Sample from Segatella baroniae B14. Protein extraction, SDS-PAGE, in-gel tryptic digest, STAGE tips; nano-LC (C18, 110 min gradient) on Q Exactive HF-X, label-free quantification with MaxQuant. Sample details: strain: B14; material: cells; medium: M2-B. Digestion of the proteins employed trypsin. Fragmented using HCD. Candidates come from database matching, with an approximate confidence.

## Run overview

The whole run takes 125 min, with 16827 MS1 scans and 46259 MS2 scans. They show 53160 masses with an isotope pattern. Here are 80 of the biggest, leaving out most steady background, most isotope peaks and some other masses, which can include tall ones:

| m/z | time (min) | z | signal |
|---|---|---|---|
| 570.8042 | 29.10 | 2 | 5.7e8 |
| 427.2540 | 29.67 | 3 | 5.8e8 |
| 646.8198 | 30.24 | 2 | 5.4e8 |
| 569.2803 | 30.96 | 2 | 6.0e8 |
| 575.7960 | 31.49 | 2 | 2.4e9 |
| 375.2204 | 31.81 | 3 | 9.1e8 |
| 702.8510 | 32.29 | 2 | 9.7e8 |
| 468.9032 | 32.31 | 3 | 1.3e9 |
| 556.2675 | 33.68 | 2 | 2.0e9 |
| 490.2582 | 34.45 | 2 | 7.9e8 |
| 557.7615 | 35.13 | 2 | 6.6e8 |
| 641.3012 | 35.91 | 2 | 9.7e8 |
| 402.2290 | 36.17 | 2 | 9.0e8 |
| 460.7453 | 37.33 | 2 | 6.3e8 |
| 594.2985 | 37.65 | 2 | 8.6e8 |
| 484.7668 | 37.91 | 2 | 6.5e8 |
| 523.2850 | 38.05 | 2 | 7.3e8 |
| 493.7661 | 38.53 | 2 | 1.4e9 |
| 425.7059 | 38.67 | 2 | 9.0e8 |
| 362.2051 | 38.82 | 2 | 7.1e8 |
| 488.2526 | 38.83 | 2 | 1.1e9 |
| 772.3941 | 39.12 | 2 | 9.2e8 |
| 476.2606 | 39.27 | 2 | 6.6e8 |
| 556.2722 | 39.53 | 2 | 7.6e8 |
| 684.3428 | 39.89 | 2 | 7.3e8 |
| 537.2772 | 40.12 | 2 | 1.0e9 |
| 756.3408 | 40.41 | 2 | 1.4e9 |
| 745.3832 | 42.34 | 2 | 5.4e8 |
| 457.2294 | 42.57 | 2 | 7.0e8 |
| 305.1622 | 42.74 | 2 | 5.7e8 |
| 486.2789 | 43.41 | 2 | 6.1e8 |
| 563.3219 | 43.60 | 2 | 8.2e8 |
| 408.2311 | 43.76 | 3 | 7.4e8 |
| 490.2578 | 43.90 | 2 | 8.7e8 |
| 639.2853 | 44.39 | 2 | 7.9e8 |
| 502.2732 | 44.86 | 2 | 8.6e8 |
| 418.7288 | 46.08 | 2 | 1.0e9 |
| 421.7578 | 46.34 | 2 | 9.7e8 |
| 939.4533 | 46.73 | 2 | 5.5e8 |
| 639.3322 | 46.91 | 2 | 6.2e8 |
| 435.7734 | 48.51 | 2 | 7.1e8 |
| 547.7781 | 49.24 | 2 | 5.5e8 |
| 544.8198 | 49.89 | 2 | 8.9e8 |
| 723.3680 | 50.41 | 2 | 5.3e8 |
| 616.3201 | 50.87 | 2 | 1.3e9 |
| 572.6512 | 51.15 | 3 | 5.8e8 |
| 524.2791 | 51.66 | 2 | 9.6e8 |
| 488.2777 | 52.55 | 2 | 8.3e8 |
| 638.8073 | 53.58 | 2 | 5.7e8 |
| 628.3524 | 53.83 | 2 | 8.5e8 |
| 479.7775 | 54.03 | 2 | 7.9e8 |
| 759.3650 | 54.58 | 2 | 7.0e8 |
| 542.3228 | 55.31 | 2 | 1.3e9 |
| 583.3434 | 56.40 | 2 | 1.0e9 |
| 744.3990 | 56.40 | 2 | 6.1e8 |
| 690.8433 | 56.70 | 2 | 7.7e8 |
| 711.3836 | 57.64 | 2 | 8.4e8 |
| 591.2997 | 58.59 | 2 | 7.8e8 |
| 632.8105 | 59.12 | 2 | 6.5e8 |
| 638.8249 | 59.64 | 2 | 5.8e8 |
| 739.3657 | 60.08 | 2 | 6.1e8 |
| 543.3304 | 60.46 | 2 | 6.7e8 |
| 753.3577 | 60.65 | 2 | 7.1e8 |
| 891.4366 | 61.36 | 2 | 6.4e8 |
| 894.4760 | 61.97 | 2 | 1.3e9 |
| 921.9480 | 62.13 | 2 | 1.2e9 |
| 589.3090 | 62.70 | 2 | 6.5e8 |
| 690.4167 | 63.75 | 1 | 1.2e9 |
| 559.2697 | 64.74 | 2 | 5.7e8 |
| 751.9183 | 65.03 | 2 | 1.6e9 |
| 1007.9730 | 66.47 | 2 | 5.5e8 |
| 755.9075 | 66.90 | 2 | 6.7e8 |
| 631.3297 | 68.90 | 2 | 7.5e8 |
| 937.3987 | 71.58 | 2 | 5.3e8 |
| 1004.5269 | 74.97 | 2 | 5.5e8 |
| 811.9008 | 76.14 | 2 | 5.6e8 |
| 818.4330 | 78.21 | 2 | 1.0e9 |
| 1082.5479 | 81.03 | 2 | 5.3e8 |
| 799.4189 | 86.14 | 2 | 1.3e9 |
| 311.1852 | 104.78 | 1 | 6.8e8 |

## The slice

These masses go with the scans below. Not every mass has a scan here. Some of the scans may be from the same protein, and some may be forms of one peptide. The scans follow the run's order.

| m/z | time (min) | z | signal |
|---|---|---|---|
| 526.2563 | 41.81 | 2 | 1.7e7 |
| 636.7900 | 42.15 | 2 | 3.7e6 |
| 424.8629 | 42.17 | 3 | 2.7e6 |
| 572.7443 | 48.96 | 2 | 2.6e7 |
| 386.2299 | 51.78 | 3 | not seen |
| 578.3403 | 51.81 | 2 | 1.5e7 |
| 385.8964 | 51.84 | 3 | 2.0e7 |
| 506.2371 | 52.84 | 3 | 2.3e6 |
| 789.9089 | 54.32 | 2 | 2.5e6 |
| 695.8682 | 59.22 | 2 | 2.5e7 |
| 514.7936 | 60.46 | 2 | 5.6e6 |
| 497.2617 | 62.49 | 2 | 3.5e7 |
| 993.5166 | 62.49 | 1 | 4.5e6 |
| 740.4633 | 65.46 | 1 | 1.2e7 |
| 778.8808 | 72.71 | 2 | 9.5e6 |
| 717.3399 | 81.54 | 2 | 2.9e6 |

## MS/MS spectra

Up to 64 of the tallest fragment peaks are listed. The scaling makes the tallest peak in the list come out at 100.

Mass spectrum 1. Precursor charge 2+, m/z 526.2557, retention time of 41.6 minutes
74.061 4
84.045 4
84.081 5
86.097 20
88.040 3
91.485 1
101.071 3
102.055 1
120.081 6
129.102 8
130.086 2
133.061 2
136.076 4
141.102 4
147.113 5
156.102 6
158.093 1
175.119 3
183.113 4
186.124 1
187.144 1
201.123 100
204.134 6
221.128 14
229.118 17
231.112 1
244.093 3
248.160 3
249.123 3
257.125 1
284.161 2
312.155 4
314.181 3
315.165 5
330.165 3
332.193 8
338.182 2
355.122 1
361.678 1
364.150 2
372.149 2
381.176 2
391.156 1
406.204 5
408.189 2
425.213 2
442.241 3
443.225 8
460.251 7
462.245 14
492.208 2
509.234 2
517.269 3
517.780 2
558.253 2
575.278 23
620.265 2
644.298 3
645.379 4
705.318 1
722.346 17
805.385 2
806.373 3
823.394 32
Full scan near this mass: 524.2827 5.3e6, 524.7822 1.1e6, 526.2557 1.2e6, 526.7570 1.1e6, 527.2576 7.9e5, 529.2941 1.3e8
ID: DITFDQQGK
Confidence in the match: 0.99
Ion assignments: 74.061 is immonium T, 84.045 is immonium Q-17, 84.081 is immonium K-17, 86.097 is immonium L/I, 88.040 is a(1), 101.071 is immonium Q, 120.081 is immonium F, 129.102 is y(1)-18, 130.086 is y(1)-17, 147.113 is y(1), 186.124 is y(2)-18, 201.123 is a(2), 204.134 is y(2), 221.128 is internal-TF-28, 229.118 is b(2), 231.112 is internal-TF-18, 244.093 is internal-DQ, 249.123 is internal-TF, 257.125 is internal-QQ, 312.155 is b(3)-18, 314.181 is y(3)-18, 315.165 is y(3)-17, 330.165 is b(3), 332.193 is y(3), 361.678 is y(6)(2+), 364.150 is internal-TFD, 372.149 is internal-DQQ, 442.241 is y(4)-18, 443.225 is y(4)-17, 460.251 is y(4), 492.208 is internal-TFDQ, 558.253 is y(5)-17, 575.278 is y(5), 705.318 is y(6)-17, 722.346 is y(6), 805.385 is y(7)-18, 806.373 is y(7)-17, 823.394 is y(7)

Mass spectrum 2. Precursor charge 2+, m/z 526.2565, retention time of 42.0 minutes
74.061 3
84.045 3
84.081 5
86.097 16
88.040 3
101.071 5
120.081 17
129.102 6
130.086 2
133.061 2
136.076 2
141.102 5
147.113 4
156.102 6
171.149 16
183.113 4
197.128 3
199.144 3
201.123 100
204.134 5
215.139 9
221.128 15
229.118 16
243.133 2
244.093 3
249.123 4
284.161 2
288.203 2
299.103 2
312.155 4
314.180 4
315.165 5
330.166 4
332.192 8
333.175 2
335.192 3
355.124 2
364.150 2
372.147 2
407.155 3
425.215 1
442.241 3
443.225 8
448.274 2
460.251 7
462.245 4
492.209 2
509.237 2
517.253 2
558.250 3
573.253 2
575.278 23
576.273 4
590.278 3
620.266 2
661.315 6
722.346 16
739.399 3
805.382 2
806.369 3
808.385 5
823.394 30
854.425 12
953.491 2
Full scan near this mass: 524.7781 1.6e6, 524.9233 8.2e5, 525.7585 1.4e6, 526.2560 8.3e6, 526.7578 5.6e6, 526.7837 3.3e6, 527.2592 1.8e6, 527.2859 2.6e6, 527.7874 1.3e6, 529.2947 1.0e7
Same precursor as scan 1 and at about the same time. The peaks in common include that scan's b(3), y(1), y(2), y(3), y(4), y(5), y(6) and y(7).
ID: DITFDQQGK
Confidence in the match: 0.99
Ion assignments: 74.061 is immonium T, 84.045 is immonium Q-17, 84.081 is immonium K-17, 86.097 is immonium L/I, 88.040 is a(1), 101.071 is immonium Q, 120.081 is immonium F, 129.102 is y(1)-18, 130.086 is y(1)-17, 147.113 is y(1), 197.128 is internal-IT-18, 201.123 is a(2), 204.134 is y(2), 215.139 is internal-IT, 221.128 is internal-TF-28, 229.118 is b(2), 244.093 is internal-DQ, 249.123 is internal-TF, 312.155 is b(3)-18, 314.180 is y(3)-18, 315.165 is y(3)-17, 330.166 is b(3), 332.192 is y(3), 364.150 is internal-TFD, 442.241 is y(4)-18, 443.225 is y(4)-17, 460.251 is y(4), 492.209 is internal-TFDQ, 517.253 is precursor-18(2+), 558.250 is y(5)-17, 575.278 is y(5), 722.346 is y(6), 805.382 is y(7)-18, 806.369 is y(7)-17, 823.394 is y(7)

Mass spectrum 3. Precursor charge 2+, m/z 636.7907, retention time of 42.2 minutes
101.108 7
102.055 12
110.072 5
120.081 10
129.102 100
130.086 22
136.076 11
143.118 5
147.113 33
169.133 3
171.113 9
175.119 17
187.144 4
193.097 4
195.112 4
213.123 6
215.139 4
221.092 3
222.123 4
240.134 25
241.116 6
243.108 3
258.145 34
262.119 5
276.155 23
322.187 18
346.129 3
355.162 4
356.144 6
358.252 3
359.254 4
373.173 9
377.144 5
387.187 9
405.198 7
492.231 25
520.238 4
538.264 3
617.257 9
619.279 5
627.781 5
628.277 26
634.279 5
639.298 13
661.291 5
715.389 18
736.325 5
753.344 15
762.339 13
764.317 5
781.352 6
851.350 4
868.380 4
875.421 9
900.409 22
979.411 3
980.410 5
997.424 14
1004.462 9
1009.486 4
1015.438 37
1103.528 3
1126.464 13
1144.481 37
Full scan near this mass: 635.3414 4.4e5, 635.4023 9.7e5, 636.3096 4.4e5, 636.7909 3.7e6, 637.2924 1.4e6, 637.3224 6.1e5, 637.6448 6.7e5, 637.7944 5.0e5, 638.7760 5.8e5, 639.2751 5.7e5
ID: KEDFNFSEEK
Confidence in the match: 0.99
Ion assignments: 101.108 is a(1), 102.055 is immonium E, 120.081 is immonium F, 129.102 is y(1)-18, 130.086 is y(1)-17, 147.113 is y(1), 240.134 is b(2)-18, 241.116 is b(2)-17, 258.145 is b(2), 262.119 is internal-FN, 276.155 is y(2), 355.162 is b(3)-18, 356.144 is b(3)-17, 373.173 is b(3), 377.144 is internal-DFN, 387.187 is y(3)-18, 405.198 is y(3), 492.231 is y(4), 520.238 is b(4), 617.257 is b(5)-17, 627.781 is precursor-18(2+), 628.277 is precursor-17(2+), 634.279 is b(5), 639.298 is y(5), 753.344 is y(6), 764.317 is b(6)-17, 781.352 is b(6), 851.350 is b(7)-17, 868.380 is b(7), 900.409 is y(7), 979.411 is b(8)-18, 997.424 is b(8), 1015.438 is y(8), 1126.464 is b(9), 1144.481 is y(9)

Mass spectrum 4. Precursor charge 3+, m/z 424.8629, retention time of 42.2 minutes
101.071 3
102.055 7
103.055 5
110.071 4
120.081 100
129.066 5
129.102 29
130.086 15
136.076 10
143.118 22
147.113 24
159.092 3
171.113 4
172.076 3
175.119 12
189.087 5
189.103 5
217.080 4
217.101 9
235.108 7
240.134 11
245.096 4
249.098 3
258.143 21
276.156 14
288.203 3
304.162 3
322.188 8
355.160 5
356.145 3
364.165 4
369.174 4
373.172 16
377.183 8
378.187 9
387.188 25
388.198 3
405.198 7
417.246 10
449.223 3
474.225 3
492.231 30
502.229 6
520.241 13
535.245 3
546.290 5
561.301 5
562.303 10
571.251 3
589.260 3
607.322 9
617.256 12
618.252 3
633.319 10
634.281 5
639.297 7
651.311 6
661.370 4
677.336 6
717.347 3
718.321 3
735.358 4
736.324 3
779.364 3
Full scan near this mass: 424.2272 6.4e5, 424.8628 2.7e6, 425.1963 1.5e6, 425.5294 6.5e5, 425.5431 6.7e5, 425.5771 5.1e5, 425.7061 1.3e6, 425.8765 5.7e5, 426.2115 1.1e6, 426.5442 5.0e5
Same neutral mass as scan 3, at another charge and at about the same time. The peaks in common include that scan's b(3), b(4), b(5), y(1), y(2), y(3), y(4) and y(5).
ID: KEDFNFSEEK
Confidence in the match: 0.99
Ion assignments: 102.055 is immonium E, 120.081 is immonium F, 129.102 is y(1)-18, 130.086 is y(1)-17, 147.113 is y(1), 189.087 is internal-SE-28, 217.080 is internal-SE, 235.108 is internal-FS, 240.134 is b(2)-18, 258.143 is b(2), 276.156 is y(2), 355.160 is b(3)-18, 356.145 is b(3)-17, 373.172 is b(3), 387.188 is y(3)-18, 405.198 is y(3), 492.231 is y(4), 502.229 is b(4)-18, 520.241 is b(4), 617.256 is b(5)-17, 634.281 is b(5), 639.297 is y(5)

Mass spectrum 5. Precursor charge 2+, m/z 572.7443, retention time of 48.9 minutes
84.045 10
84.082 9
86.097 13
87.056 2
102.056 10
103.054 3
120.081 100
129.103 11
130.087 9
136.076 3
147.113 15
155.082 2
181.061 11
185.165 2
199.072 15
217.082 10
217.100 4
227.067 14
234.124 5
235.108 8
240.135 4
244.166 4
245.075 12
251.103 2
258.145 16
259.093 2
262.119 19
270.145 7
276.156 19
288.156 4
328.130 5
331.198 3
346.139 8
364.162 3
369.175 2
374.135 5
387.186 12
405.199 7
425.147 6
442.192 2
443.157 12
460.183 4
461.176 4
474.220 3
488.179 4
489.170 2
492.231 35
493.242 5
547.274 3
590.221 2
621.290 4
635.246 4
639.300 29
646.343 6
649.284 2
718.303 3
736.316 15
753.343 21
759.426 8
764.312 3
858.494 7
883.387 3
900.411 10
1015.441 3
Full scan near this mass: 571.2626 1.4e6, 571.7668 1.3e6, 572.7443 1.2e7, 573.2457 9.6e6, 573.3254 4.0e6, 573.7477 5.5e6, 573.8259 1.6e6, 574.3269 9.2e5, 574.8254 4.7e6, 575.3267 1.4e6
Compared with scan 3, this peptide measures about 128.09 Da lighter. The peaks in common include that scan's y(1), y(2), y(3), y(4), y(5), y(6), y(7) and y(8). Shifted by that mass: that scan's b(3) to 245.075 (b(2) here).
ID: EDFNFSEEK
Confidence in the match: 0.99
Ion assignments: 84.045 is immonium E-18, 84.082 is immonium K-17, 87.056 is immonium N, 102.056 is a(1), 120.081 is immonium F, 129.103 is y(1)-18, 130.087 is y(1)-17, 147.113 is y(1), 217.082 is a(2), 217.100 is internal-FS-18, 227.067 is b(2)-18, 234.124 is internal-FN-28, 235.108 is internal-FS, 245.075 is b(2), 258.145 is y(2)-18, 259.093 is internal-EE, 262.119 is internal-FN, 276.156 is y(2), 374.135 is b(3)-18, 387.186 is y(3)-18, 405.199 is y(3), 442.192 is y(7)-17(2+), 474.220 is y(4)-18, 488.179 is b(4)-18, 492.231 is y(4), 621.290 is y(5)-18, 635.246 is b(5)-18, 639.300 is y(5), 736.316 is y(6)-17, 753.343 is y(6), 883.387 is y(7)-17, 900.411 is y(7), 1015.441 is y(8)
Probable co-eluting peptide: SSIVIVSESPK, 2+, precursor 573.33. Ions: 244.166 is y(2), 288.156 is b(3), 331.198 is y(3), 547.274 is y(5), 646.343 is y(6), 759.426 is y(7), 858.494 is y(8)

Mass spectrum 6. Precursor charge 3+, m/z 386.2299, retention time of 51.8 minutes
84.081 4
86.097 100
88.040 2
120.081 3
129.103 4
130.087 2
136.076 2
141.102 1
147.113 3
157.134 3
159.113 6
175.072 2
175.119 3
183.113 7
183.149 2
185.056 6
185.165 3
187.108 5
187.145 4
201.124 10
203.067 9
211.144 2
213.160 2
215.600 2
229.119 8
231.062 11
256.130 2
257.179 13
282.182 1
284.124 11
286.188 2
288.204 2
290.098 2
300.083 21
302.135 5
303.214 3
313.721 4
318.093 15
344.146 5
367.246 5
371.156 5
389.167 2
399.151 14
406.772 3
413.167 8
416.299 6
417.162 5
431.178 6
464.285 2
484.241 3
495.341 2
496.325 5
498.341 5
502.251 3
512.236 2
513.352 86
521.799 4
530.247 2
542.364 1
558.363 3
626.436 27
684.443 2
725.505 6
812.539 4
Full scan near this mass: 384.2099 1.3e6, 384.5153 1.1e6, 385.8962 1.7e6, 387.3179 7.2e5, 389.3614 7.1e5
ID: LDDSVLPLRK with an M+1 precursor
Confidence in the match: 0.99
Ion assignments: 84.081 is immonium K-17, 86.097 is immonium L/I, 88.040 is immonium D, 129.103 is y(1)-18, 130.087 is y(1)-17, 147.113 is y(1), 159.113 is internal-SV-28, 175.072 is internal-DS-28, 183.149 is internal-LP-28, 185.056 is internal-DS-18, 185.165 is internal-VL-28, 187.108 is internal-SV, 201.124 is a(2), 203.067 is internal-DS, 211.144 is internal-LP, 213.160 is internal-VL, 229.119 is b(2), 231.062 is internal-DD, 257.179 is y(4)(2+), 284.124 is internal-DSV-18, 286.188 is y(2)-17, 300.083 is internal-DDS-18, 302.135 is internal-DSV, 303.214 is y(2), 313.721 is y(5)(2+), 318.093 is internal-DDS, 344.146 is b(3), 367.246 is internal-PLR, 406.772 is y(7)(2+), 413.167 is b(4)-18, 416.299 is y(3), 417.162 is internal-DDSV, 431.178 is b(4), 464.285 is y(8)(2+), 495.341 is y(4)-18, 496.325 is y(4)-17, 502.251 is a(5), 512.236 is b(5)-18, 513.352 is y(4), 521.799 is y(9)(2+), 530.247 is b(5), 626.436 is y(5), 725.505 is y(6), 812.539 is y(7)

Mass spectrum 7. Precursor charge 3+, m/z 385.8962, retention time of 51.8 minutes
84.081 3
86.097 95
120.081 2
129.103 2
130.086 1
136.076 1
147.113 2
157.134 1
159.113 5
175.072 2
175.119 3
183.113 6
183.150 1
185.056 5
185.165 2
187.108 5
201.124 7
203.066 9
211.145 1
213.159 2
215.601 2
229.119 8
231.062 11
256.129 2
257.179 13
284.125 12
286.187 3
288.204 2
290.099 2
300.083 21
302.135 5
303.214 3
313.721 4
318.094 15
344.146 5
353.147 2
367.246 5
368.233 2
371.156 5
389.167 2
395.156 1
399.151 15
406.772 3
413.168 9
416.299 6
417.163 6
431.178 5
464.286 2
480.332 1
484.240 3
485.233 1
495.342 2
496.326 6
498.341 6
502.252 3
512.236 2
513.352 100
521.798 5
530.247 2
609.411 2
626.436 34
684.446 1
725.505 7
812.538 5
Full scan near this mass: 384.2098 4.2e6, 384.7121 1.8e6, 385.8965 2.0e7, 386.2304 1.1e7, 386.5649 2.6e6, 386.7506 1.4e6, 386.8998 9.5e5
ID: LDDSVLPLRK
Confidence in the match: 0.99
Ion assignments: 84.081 is immonium K-17, 86.097 is immonium L/I, 129.103 is y(1)-18, 130.086 is y(1)-17, 147.113 is y(1), 159.113 is internal-SV-28, 175.072 is internal-DS-28, 183.150 is internal-LP-28, 185.056 is internal-DS-18, 185.165 is internal-VL-28, 187.108 is internal-SV, 201.124 is a(2), 203.066 is internal-DS, 211.145 is internal-LP, 213.159 is internal-VL, 229.119 is b(2), 231.062 is internal-DD, 257.179 is y(4)(2+), 284.125 is internal-DSV-18, 286.187 is y(2)-17, 300.083 is internal-DDS-18, 302.135 is internal-DSV, 303.214 is y(2), 313.721 is y(5)(2+), 318.094 is internal-DDS, 344.146 is b(3), 367.246 is internal-PLR, 406.772 is y(7)(2+), 413.168 is b(4)-18, 416.299 is y(3), 417.163 is internal-DDSV, 431.178 is b(4), 464.286 is y(8)(2+), 480.332 is internal-LPLR, 495.342 is y(4)-18, 496.326 is y(4)-17, 502.252 is a(5), 512.236 is b(5)-18, 513.352 is y(4), 521.798 is y(9)(2+), 530.247 is b(5), 609.411 is y(5)-17, 626.436 is y(5), 725.505 is y(6), 812.538 is y(7)

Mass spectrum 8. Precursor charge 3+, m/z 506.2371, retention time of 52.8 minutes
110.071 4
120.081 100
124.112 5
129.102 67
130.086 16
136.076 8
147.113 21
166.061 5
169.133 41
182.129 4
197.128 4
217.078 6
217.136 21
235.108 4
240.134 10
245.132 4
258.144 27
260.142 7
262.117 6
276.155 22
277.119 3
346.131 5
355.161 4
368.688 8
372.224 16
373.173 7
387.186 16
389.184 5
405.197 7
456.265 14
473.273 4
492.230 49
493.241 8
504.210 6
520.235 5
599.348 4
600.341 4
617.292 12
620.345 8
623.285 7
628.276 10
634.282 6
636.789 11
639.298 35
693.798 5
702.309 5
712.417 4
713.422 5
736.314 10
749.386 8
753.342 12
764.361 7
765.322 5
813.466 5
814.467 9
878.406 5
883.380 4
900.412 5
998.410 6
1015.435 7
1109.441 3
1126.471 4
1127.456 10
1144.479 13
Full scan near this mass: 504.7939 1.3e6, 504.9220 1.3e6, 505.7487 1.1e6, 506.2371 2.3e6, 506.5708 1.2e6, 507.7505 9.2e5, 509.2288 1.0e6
Relative to scan 4, the neutral mass is about 244.12 Da heavier. Shared peaks include that scan's y(1), y(2), y(3), y(4) and y(5). Moved by the same mass: that scan's b(3) to 617.292 (b(5) here), b(4) to 764.361 (b(6) here), b(5) to 878.406 (b(7) here).
ID: LMKEDFNFSEEK
Confidence in the match: 0.99
Ion assignments: 120.081 is immonium F, 129.102 is y(1)-18, 130.086 is y(1)-17, 147.113 is y(1), 217.136 is a(2), 235.108 is internal-FS, 245.132 is b(2), 258.144 is y(2)-18, 260.142 is internal-MK, 262.117 is internal-FN, 276.155 is y(2), 355.161 is internal-KED-18, 373.173 is internal-KED, 387.186 is y(3)-18, 389.184 is internal-MKE, 405.197 is y(3), 492.230 is y(4), 504.210 is internal-MKED, 617.292 is b(5), 628.276 is y(10)-17(2+), 636.789 is y(10)(2+), 639.298 is y(5), 693.798 is y(11)-17(2+), 702.309 is y(11)(2+), 736.314 is y(6)-17, 753.342 is y(6), 764.361 is b(6), 878.406 is b(7), 883.380 is y(7)-17, 900.412 is y(7), 998.410 is y(8)-17, 1015.435 is y(8), 1126.471 is y(9)-18, 1127.456 is y(9)-17, 1144.479 is y(9)

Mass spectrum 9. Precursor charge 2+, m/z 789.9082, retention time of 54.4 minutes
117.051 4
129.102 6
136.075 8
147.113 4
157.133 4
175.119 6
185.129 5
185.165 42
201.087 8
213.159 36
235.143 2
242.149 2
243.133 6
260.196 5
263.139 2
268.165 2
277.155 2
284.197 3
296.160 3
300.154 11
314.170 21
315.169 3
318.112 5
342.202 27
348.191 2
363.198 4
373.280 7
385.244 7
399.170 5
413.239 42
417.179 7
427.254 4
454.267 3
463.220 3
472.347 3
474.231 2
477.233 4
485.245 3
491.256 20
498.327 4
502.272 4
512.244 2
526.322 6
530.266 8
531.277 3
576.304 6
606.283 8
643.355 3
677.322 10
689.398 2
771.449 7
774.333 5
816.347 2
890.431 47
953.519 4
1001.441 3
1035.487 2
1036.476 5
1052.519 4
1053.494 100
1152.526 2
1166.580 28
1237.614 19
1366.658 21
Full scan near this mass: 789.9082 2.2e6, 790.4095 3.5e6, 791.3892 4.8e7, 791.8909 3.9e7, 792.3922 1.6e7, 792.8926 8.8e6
ID: VIEAIYVNADQTSR
Confidence in the match: 0.99
Ion assignments: 136.075 is immonium Y, 157.133 is internal-AI-28, 175.119 is y(1), 185.129 is internal-AI, 185.165 is a(2), 201.087 is internal-EA, 213.159 is b(2), 235.143 is internal-YV-28, 243.133 is internal-IE, 263.139 is internal-YV, 277.155 is internal-IY, 296.160 is internal-IEA-18, 314.170 is internal-IEA, 342.202 is b(3), 348.191 is internal-AIY, 363.198 is y(3), 385.244 is a(4), 413.239 is b(4), 427.254 is internal-IEAI, 474.231 is y(4)-17, 477.233 is internal-EAIY, 491.256 is y(4), 498.327 is a(5), 526.322 is b(5), 606.283 is y(5), 677.322 is y(6), 774.333 is y(7)-17, 890.431 is y(8), 1035.487 is y(9)-18, 1036.476 is y(9)-17, 1053.494 is y(9), 1166.580 is y(10), 1237.614 is y(11), 1366.658 is y(12)

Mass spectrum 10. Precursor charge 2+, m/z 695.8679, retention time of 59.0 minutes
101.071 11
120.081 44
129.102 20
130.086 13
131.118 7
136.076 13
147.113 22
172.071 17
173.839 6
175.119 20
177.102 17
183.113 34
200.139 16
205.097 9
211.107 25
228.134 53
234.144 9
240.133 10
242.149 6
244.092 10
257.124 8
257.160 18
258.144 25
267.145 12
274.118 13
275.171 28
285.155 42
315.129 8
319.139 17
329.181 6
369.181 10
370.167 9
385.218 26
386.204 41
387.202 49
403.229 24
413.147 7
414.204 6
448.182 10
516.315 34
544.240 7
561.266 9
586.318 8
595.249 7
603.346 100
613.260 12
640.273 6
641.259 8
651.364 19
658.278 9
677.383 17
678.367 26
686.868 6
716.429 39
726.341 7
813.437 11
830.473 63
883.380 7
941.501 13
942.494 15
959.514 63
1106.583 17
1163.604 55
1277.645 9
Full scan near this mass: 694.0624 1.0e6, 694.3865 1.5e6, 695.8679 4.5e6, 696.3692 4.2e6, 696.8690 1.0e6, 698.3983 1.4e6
ID: LNGFENLSLQQK
Confidence in the match: 0.99
Ion assignments: 101.071 is immonium Q, 120.081 is immonium F, 129.102 is y(1)-18, 130.086 is y(1)-17, 147.113 is y(1), 172.071 is internal-NG, 177.102 is internal-GF-28, 200.139 is a(2), 205.097 is internal-GF, 211.107 is b(2)-17, 228.134 is b(2), 242.149 is internal-LQ, 244.092 is internal-EN, 257.124 is internal-QQ, 257.160 is a(3), 258.144 is y(2)-17, 267.145 is b(3)-18, 275.171 is y(2), 285.155 is b(3), 319.139 is internal-NGF, 329.181 is internal-SLQ, 385.218 is y(3)-18, 386.204 is y(3)-17, 403.229 is y(3), 448.182 is internal-NGFE, 516.315 is y(4), 544.240 is b(5)-17, 561.266 is b(5), 586.318 is y(5)-17, 603.346 is y(5), 658.278 is b(6)-17, 686.868 is precursor-18(2+), 716.429 is y(6), 830.473 is y(7), 941.501 is y(8)-18, 942.494 is y(8)-17, 959.514 is y(8), 1106.583 is y(9), 1163.604 is y(10), 1277.645 is y(11)

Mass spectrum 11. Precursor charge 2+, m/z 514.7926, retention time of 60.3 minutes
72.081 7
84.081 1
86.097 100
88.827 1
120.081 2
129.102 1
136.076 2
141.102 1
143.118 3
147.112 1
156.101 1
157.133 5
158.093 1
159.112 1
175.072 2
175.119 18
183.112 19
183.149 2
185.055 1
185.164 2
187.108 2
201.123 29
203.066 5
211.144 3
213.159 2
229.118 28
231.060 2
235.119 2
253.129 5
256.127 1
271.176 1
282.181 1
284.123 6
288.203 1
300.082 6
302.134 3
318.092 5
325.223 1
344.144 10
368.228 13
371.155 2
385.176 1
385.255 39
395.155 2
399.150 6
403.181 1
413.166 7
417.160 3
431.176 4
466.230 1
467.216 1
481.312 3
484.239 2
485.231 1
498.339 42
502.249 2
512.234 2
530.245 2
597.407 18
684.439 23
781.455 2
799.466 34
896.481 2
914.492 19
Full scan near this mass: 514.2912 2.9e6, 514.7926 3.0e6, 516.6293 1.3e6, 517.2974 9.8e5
ID: LDDSVLPLR with an M+1 precursor
Confidence in the match: 0.99
Ion assignments: 72.081 is immonium V, 86.097 is immonium L/I, 158.093 is y(1)-17, 159.112 is internal-SV-28, 175.072 is internal-DS-28, 175.119 is y(1), 183.149 is internal-LP-28, 185.055 is internal-DS-18, 185.164 is internal-VL-28, 187.108 is internal-SV, 201.123 is a(2), 203.066 is internal-DS, 211.144 is internal-LP, 213.159 is internal-VL, 229.118 is b(2), 231.060 is internal-DD, 271.176 is y(2)-17, 284.123 is internal-DSV-18, 288.203 is y(2), 300.082 is internal-DDS-18, 302.134 is internal-DSV, 318.092 is internal-DDS, 344.144 is b(3), 368.228 is y(3)-17, 385.255 is y(3), 403.181 is a(4), 413.166 is b(4)-18, 417.160 is internal-DDSV, 431.176 is b(4), 481.312 is y(4)-17, 498.339 is y(4), 502.249 is a(5), 512.234 is b(5)-18, 530.245 is b(5), 597.407 is y(5), 684.439 is y(6), 781.455 is y(7)-18, 799.466 is y(7), 896.481 is y(8)-18, 914.492 is y(8)

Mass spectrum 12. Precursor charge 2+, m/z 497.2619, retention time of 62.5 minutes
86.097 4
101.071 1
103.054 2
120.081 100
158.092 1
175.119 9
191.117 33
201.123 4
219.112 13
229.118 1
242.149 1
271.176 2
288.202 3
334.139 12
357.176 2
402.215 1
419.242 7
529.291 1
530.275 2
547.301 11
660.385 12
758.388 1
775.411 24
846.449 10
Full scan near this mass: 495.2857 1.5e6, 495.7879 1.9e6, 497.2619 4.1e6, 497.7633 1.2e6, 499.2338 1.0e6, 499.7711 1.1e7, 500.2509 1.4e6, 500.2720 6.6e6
ID: FADLQMLR
Confidence in the match: 0.99
Ion assignments: 86.097 is immonium L/I, 101.071 is immonium Q, 120.081 is immonium F, 158.092 is y(1)-17, 175.119 is y(1), 191.117 is a(2), 201.123 is internal-DL-28, 219.112 is b(2), 229.118 is internal-DL, 242.149 is internal-LQ, 271.176 is y(2)-17, 288.202 is y(2), 334.139 is b(3), 357.176 is internal-DLQ, 402.215 is y(3)-17, 419.242 is y(3), 529.291 is y(4)-18, 530.275 is y(4)-17, 547.301 is y(4), 660.385 is y(5), 758.388 is y(6)-17, 775.411 is y(6), 846.449 is y(7)

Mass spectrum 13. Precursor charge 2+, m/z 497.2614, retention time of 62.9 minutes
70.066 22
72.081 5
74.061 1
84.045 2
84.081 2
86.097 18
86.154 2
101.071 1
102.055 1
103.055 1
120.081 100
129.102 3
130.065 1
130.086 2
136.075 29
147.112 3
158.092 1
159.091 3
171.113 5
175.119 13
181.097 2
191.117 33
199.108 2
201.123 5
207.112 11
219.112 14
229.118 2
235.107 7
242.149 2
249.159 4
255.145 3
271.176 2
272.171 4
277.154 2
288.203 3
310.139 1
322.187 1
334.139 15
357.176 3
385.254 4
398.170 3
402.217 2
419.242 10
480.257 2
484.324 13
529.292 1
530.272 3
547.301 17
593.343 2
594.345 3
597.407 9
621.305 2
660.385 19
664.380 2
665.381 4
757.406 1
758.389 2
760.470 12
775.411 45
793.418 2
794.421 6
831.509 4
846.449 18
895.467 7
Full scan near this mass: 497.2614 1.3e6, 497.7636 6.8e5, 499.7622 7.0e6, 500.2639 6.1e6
The same precursor as scan 12 and at about the same time. The peaks in common include that scan's b(3), y(1), y(2), y(3), y(4), y(5), y(6) and y(7).
ID: FADLQMLR
Confidence in the match: 0.99
Ion assignments: 84.045 is immonium Q-17, 86.097 is immonium L/I, 101.071 is immonium Q, 120.081 is immonium F, 158.092 is y(1)-17, 175.119 is y(1), 191.117 is a(2), 201.123 is internal-DL-28, 219.112 is b(2), 229.118 is internal-DL, 242.149 is internal-LQ, 271.176 is y(2)-17, 288.203 is y(2), 322.187 is y(5)-17(2+), 334.139 is b(3), 357.176 is internal-DLQ, 402.217 is y(3)-17, 419.242 is y(3), 529.292 is y(4)-18, 530.272 is y(4)-17, 547.301 is y(4), 660.385 is y(5), 757.406 is y(6)-18, 758.389 is y(6)-17, 775.411 is y(6), 846.449 is y(7)

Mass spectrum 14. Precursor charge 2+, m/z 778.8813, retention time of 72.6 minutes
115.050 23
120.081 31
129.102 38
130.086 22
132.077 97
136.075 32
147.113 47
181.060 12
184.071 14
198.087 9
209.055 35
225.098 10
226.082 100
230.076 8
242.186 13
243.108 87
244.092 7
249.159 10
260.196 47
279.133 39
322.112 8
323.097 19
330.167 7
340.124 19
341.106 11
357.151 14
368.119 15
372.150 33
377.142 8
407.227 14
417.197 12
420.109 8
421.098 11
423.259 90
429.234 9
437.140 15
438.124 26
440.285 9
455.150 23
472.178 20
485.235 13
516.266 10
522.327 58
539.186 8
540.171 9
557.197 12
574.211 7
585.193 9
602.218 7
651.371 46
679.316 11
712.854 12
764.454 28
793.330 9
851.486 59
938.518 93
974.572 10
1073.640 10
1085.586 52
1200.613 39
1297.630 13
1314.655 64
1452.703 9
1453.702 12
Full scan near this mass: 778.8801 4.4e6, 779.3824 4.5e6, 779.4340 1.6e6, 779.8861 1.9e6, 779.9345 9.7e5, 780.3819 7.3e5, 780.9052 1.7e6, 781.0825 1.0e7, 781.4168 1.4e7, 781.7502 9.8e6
ID: NQNDFSSLEVYLK
Confidence in the match: 0.99
Ion assignments: 120.081 is immonium F, 129.102 is y(1)-18, 130.086 is y(1)-17, 136.075 is immonium Y, 147.113 is y(1), 225.098 is b(2)-18, 226.082 is b(2)-17, 230.076 is internal-ND, 242.186 is y(2)-18, 243.108 is b(2), 260.196 is y(2), 330.167 is internal-SLE, 340.124 is b(3)-17, 357.151 is b(3), 377.142 is internal-NDF, 417.197 is internal-SSLE, 423.259 is y(3), 429.234 is internal-SLEV, 455.150 is b(4)-17, 472.178 is b(4), 522.327 is y(4), 602.218 is b(5)-17, 651.371 is y(5), 712.854 is y(12)-18(2+), 764.454 is y(6), 851.486 is y(7), 938.518 is y(8), 1085.586 is y(9), 1200.613 is y(10), 1297.630 is y(11)-17, 1314.655 is y(11)

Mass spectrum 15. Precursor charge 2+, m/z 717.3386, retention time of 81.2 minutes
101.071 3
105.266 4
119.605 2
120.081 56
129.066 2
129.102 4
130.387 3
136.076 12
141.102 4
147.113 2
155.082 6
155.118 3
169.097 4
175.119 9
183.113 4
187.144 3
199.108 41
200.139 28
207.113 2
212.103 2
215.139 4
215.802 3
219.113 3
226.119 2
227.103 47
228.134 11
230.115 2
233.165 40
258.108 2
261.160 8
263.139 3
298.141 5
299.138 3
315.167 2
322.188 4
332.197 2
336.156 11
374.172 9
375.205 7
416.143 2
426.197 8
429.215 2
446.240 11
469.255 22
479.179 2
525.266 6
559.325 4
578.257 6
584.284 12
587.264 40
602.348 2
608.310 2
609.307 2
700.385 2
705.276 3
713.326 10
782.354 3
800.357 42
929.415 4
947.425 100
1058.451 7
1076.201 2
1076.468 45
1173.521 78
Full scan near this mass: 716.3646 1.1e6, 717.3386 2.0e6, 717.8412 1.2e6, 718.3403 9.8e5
ID: FLPEFSEDFFR
Confidence in the match: 0.99
Ion assignments: 120.081 is immonium F, 175.119 is y(1), 199.108 is internal-PE-28, 227.103 is internal-PE, 233.165 is a(2), 261.160 is b(2), 322.188 is y(2), 374.172 is internal-PEF, 469.255 is y(3), 479.179 is internal-FSED, 578.257 is y(9)-18(2+), 584.284 is y(4), 587.264 is y(9)(2+), 705.276 is internal-PEFSED, 713.326 is y(5), 782.354 is y(6)-18, 800.357 is y(6), 929.415 is y(7)-18, 947.425 is y(7), 1058.451 is y(8)-18, 1076.468 is y(8), 1173.521 is y(9)

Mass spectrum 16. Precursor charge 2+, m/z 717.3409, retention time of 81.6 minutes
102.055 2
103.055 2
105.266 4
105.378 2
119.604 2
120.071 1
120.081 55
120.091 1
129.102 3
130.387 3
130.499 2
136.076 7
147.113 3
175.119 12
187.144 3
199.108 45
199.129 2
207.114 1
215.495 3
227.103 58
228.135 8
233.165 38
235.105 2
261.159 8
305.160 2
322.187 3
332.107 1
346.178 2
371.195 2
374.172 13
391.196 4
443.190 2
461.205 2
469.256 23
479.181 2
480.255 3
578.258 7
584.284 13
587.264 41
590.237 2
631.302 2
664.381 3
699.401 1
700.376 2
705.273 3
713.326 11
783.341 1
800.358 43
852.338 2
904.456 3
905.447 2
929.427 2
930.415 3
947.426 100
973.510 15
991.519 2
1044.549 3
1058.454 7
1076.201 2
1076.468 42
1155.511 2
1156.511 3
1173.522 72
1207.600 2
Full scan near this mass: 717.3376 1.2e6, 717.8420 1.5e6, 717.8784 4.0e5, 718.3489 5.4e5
The same precursor as scan 15 and at about the same time. Shared peaks include scan 15's y(3), y(4), y(5), y(6), y(7), y(8), y(9) and y(9)(2+).
ID: FLPEFSEDFFR
Confidence in the match: 0.99
Ion assignments: 102.055 is immonium E, 120.081 is immonium F, 175.119 is y(1), 199.108 is internal-PE-28, 207.114 is internal-FS-28, 227.103 is internal-PE, 233.165 is a(2), 235.105 is internal-FS, 261.159 is b(2), 305.160 is y(2)-17, 322.187 is y(2), 332.107 is internal-SED, 374.172 is internal-PEF, 461.205 is internal-PEFS, 469.256 is y(3), 479.181 is internal-FSED, 578.258 is y(9)-18(2+), 584.284 is y(4), 587.264 is y(9)(2+), 705.273 is internal-PEFSED, 713.326 is y(5), 800.358 is y(6), 947.426 is y(7), 1058.454 is y(8)-18, 1076.468 is y(8), 1155.511 is y(9)-18, 1156.511 is y(9)-18 M+1, 1173.522 is y(9)

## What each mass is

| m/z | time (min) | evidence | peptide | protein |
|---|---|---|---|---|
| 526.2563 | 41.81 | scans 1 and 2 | DITFDQQGK | Peptidase family M49 (D8DXT4) |
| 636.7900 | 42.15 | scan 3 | KEDFNFSEEK | Peptidase family M49 (D8DXT4) |
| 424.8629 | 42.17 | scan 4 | KEDFNFSEEK | Peptidase family M49 (D8DXT4) |
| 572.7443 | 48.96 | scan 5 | EDFNFSEEK | Peptidase family M49 (D8DXT4) |
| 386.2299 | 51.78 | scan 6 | LDDSVLPLRK with an M+1 precursor | Peptidase family M49 (D8DXT4) |
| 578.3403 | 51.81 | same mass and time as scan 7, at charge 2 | LDDSVLPLRK | Peptidase family M49 (D8DXT4) |
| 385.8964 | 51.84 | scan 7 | LDDSVLPLRK | Peptidase family M49 (D8DXT4) |
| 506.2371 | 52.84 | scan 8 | LMKEDFNFSEEK | Peptidase family M49 (D8DXT4) |
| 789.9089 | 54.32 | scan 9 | VIEAIYVNADQTSR | Peptidase family M49 (D8DXT4) |
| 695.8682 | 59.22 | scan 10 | LNGFENLSLQQK | Peptidase family M49 (D8DXT4) |
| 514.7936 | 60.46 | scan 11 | LDDSVLPLR with an M+1 precursor | Peptidase family M49 (D8DXT4) |
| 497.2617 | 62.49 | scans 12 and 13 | FADLQMLR | Peptidase family M49 (D8DXT4) |
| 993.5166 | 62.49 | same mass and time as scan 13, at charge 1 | FADLQMLR | Peptidase family M49 (D8DXT4) |
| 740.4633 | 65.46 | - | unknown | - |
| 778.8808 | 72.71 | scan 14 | NQNDFSSLEVYLK | Peptidase family M49 (D8DXT4) |
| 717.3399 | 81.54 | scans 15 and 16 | FLPEFSEDFFR | Peptidase family M49 (D8DXT4) |

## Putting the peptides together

- Scans 1, 2, 3, 4, 5, 6, 7, 8, 9, 10, 11, 12, 13, 14, 15 and 16: 11 peptides of Peptidase family M49 (PBR_0117, D8DXT4, Segatella baroniae). These scans cover residues 3-22, 25-36, 51-59, 67-93, 110-120 and 126-135 of its 652 residues.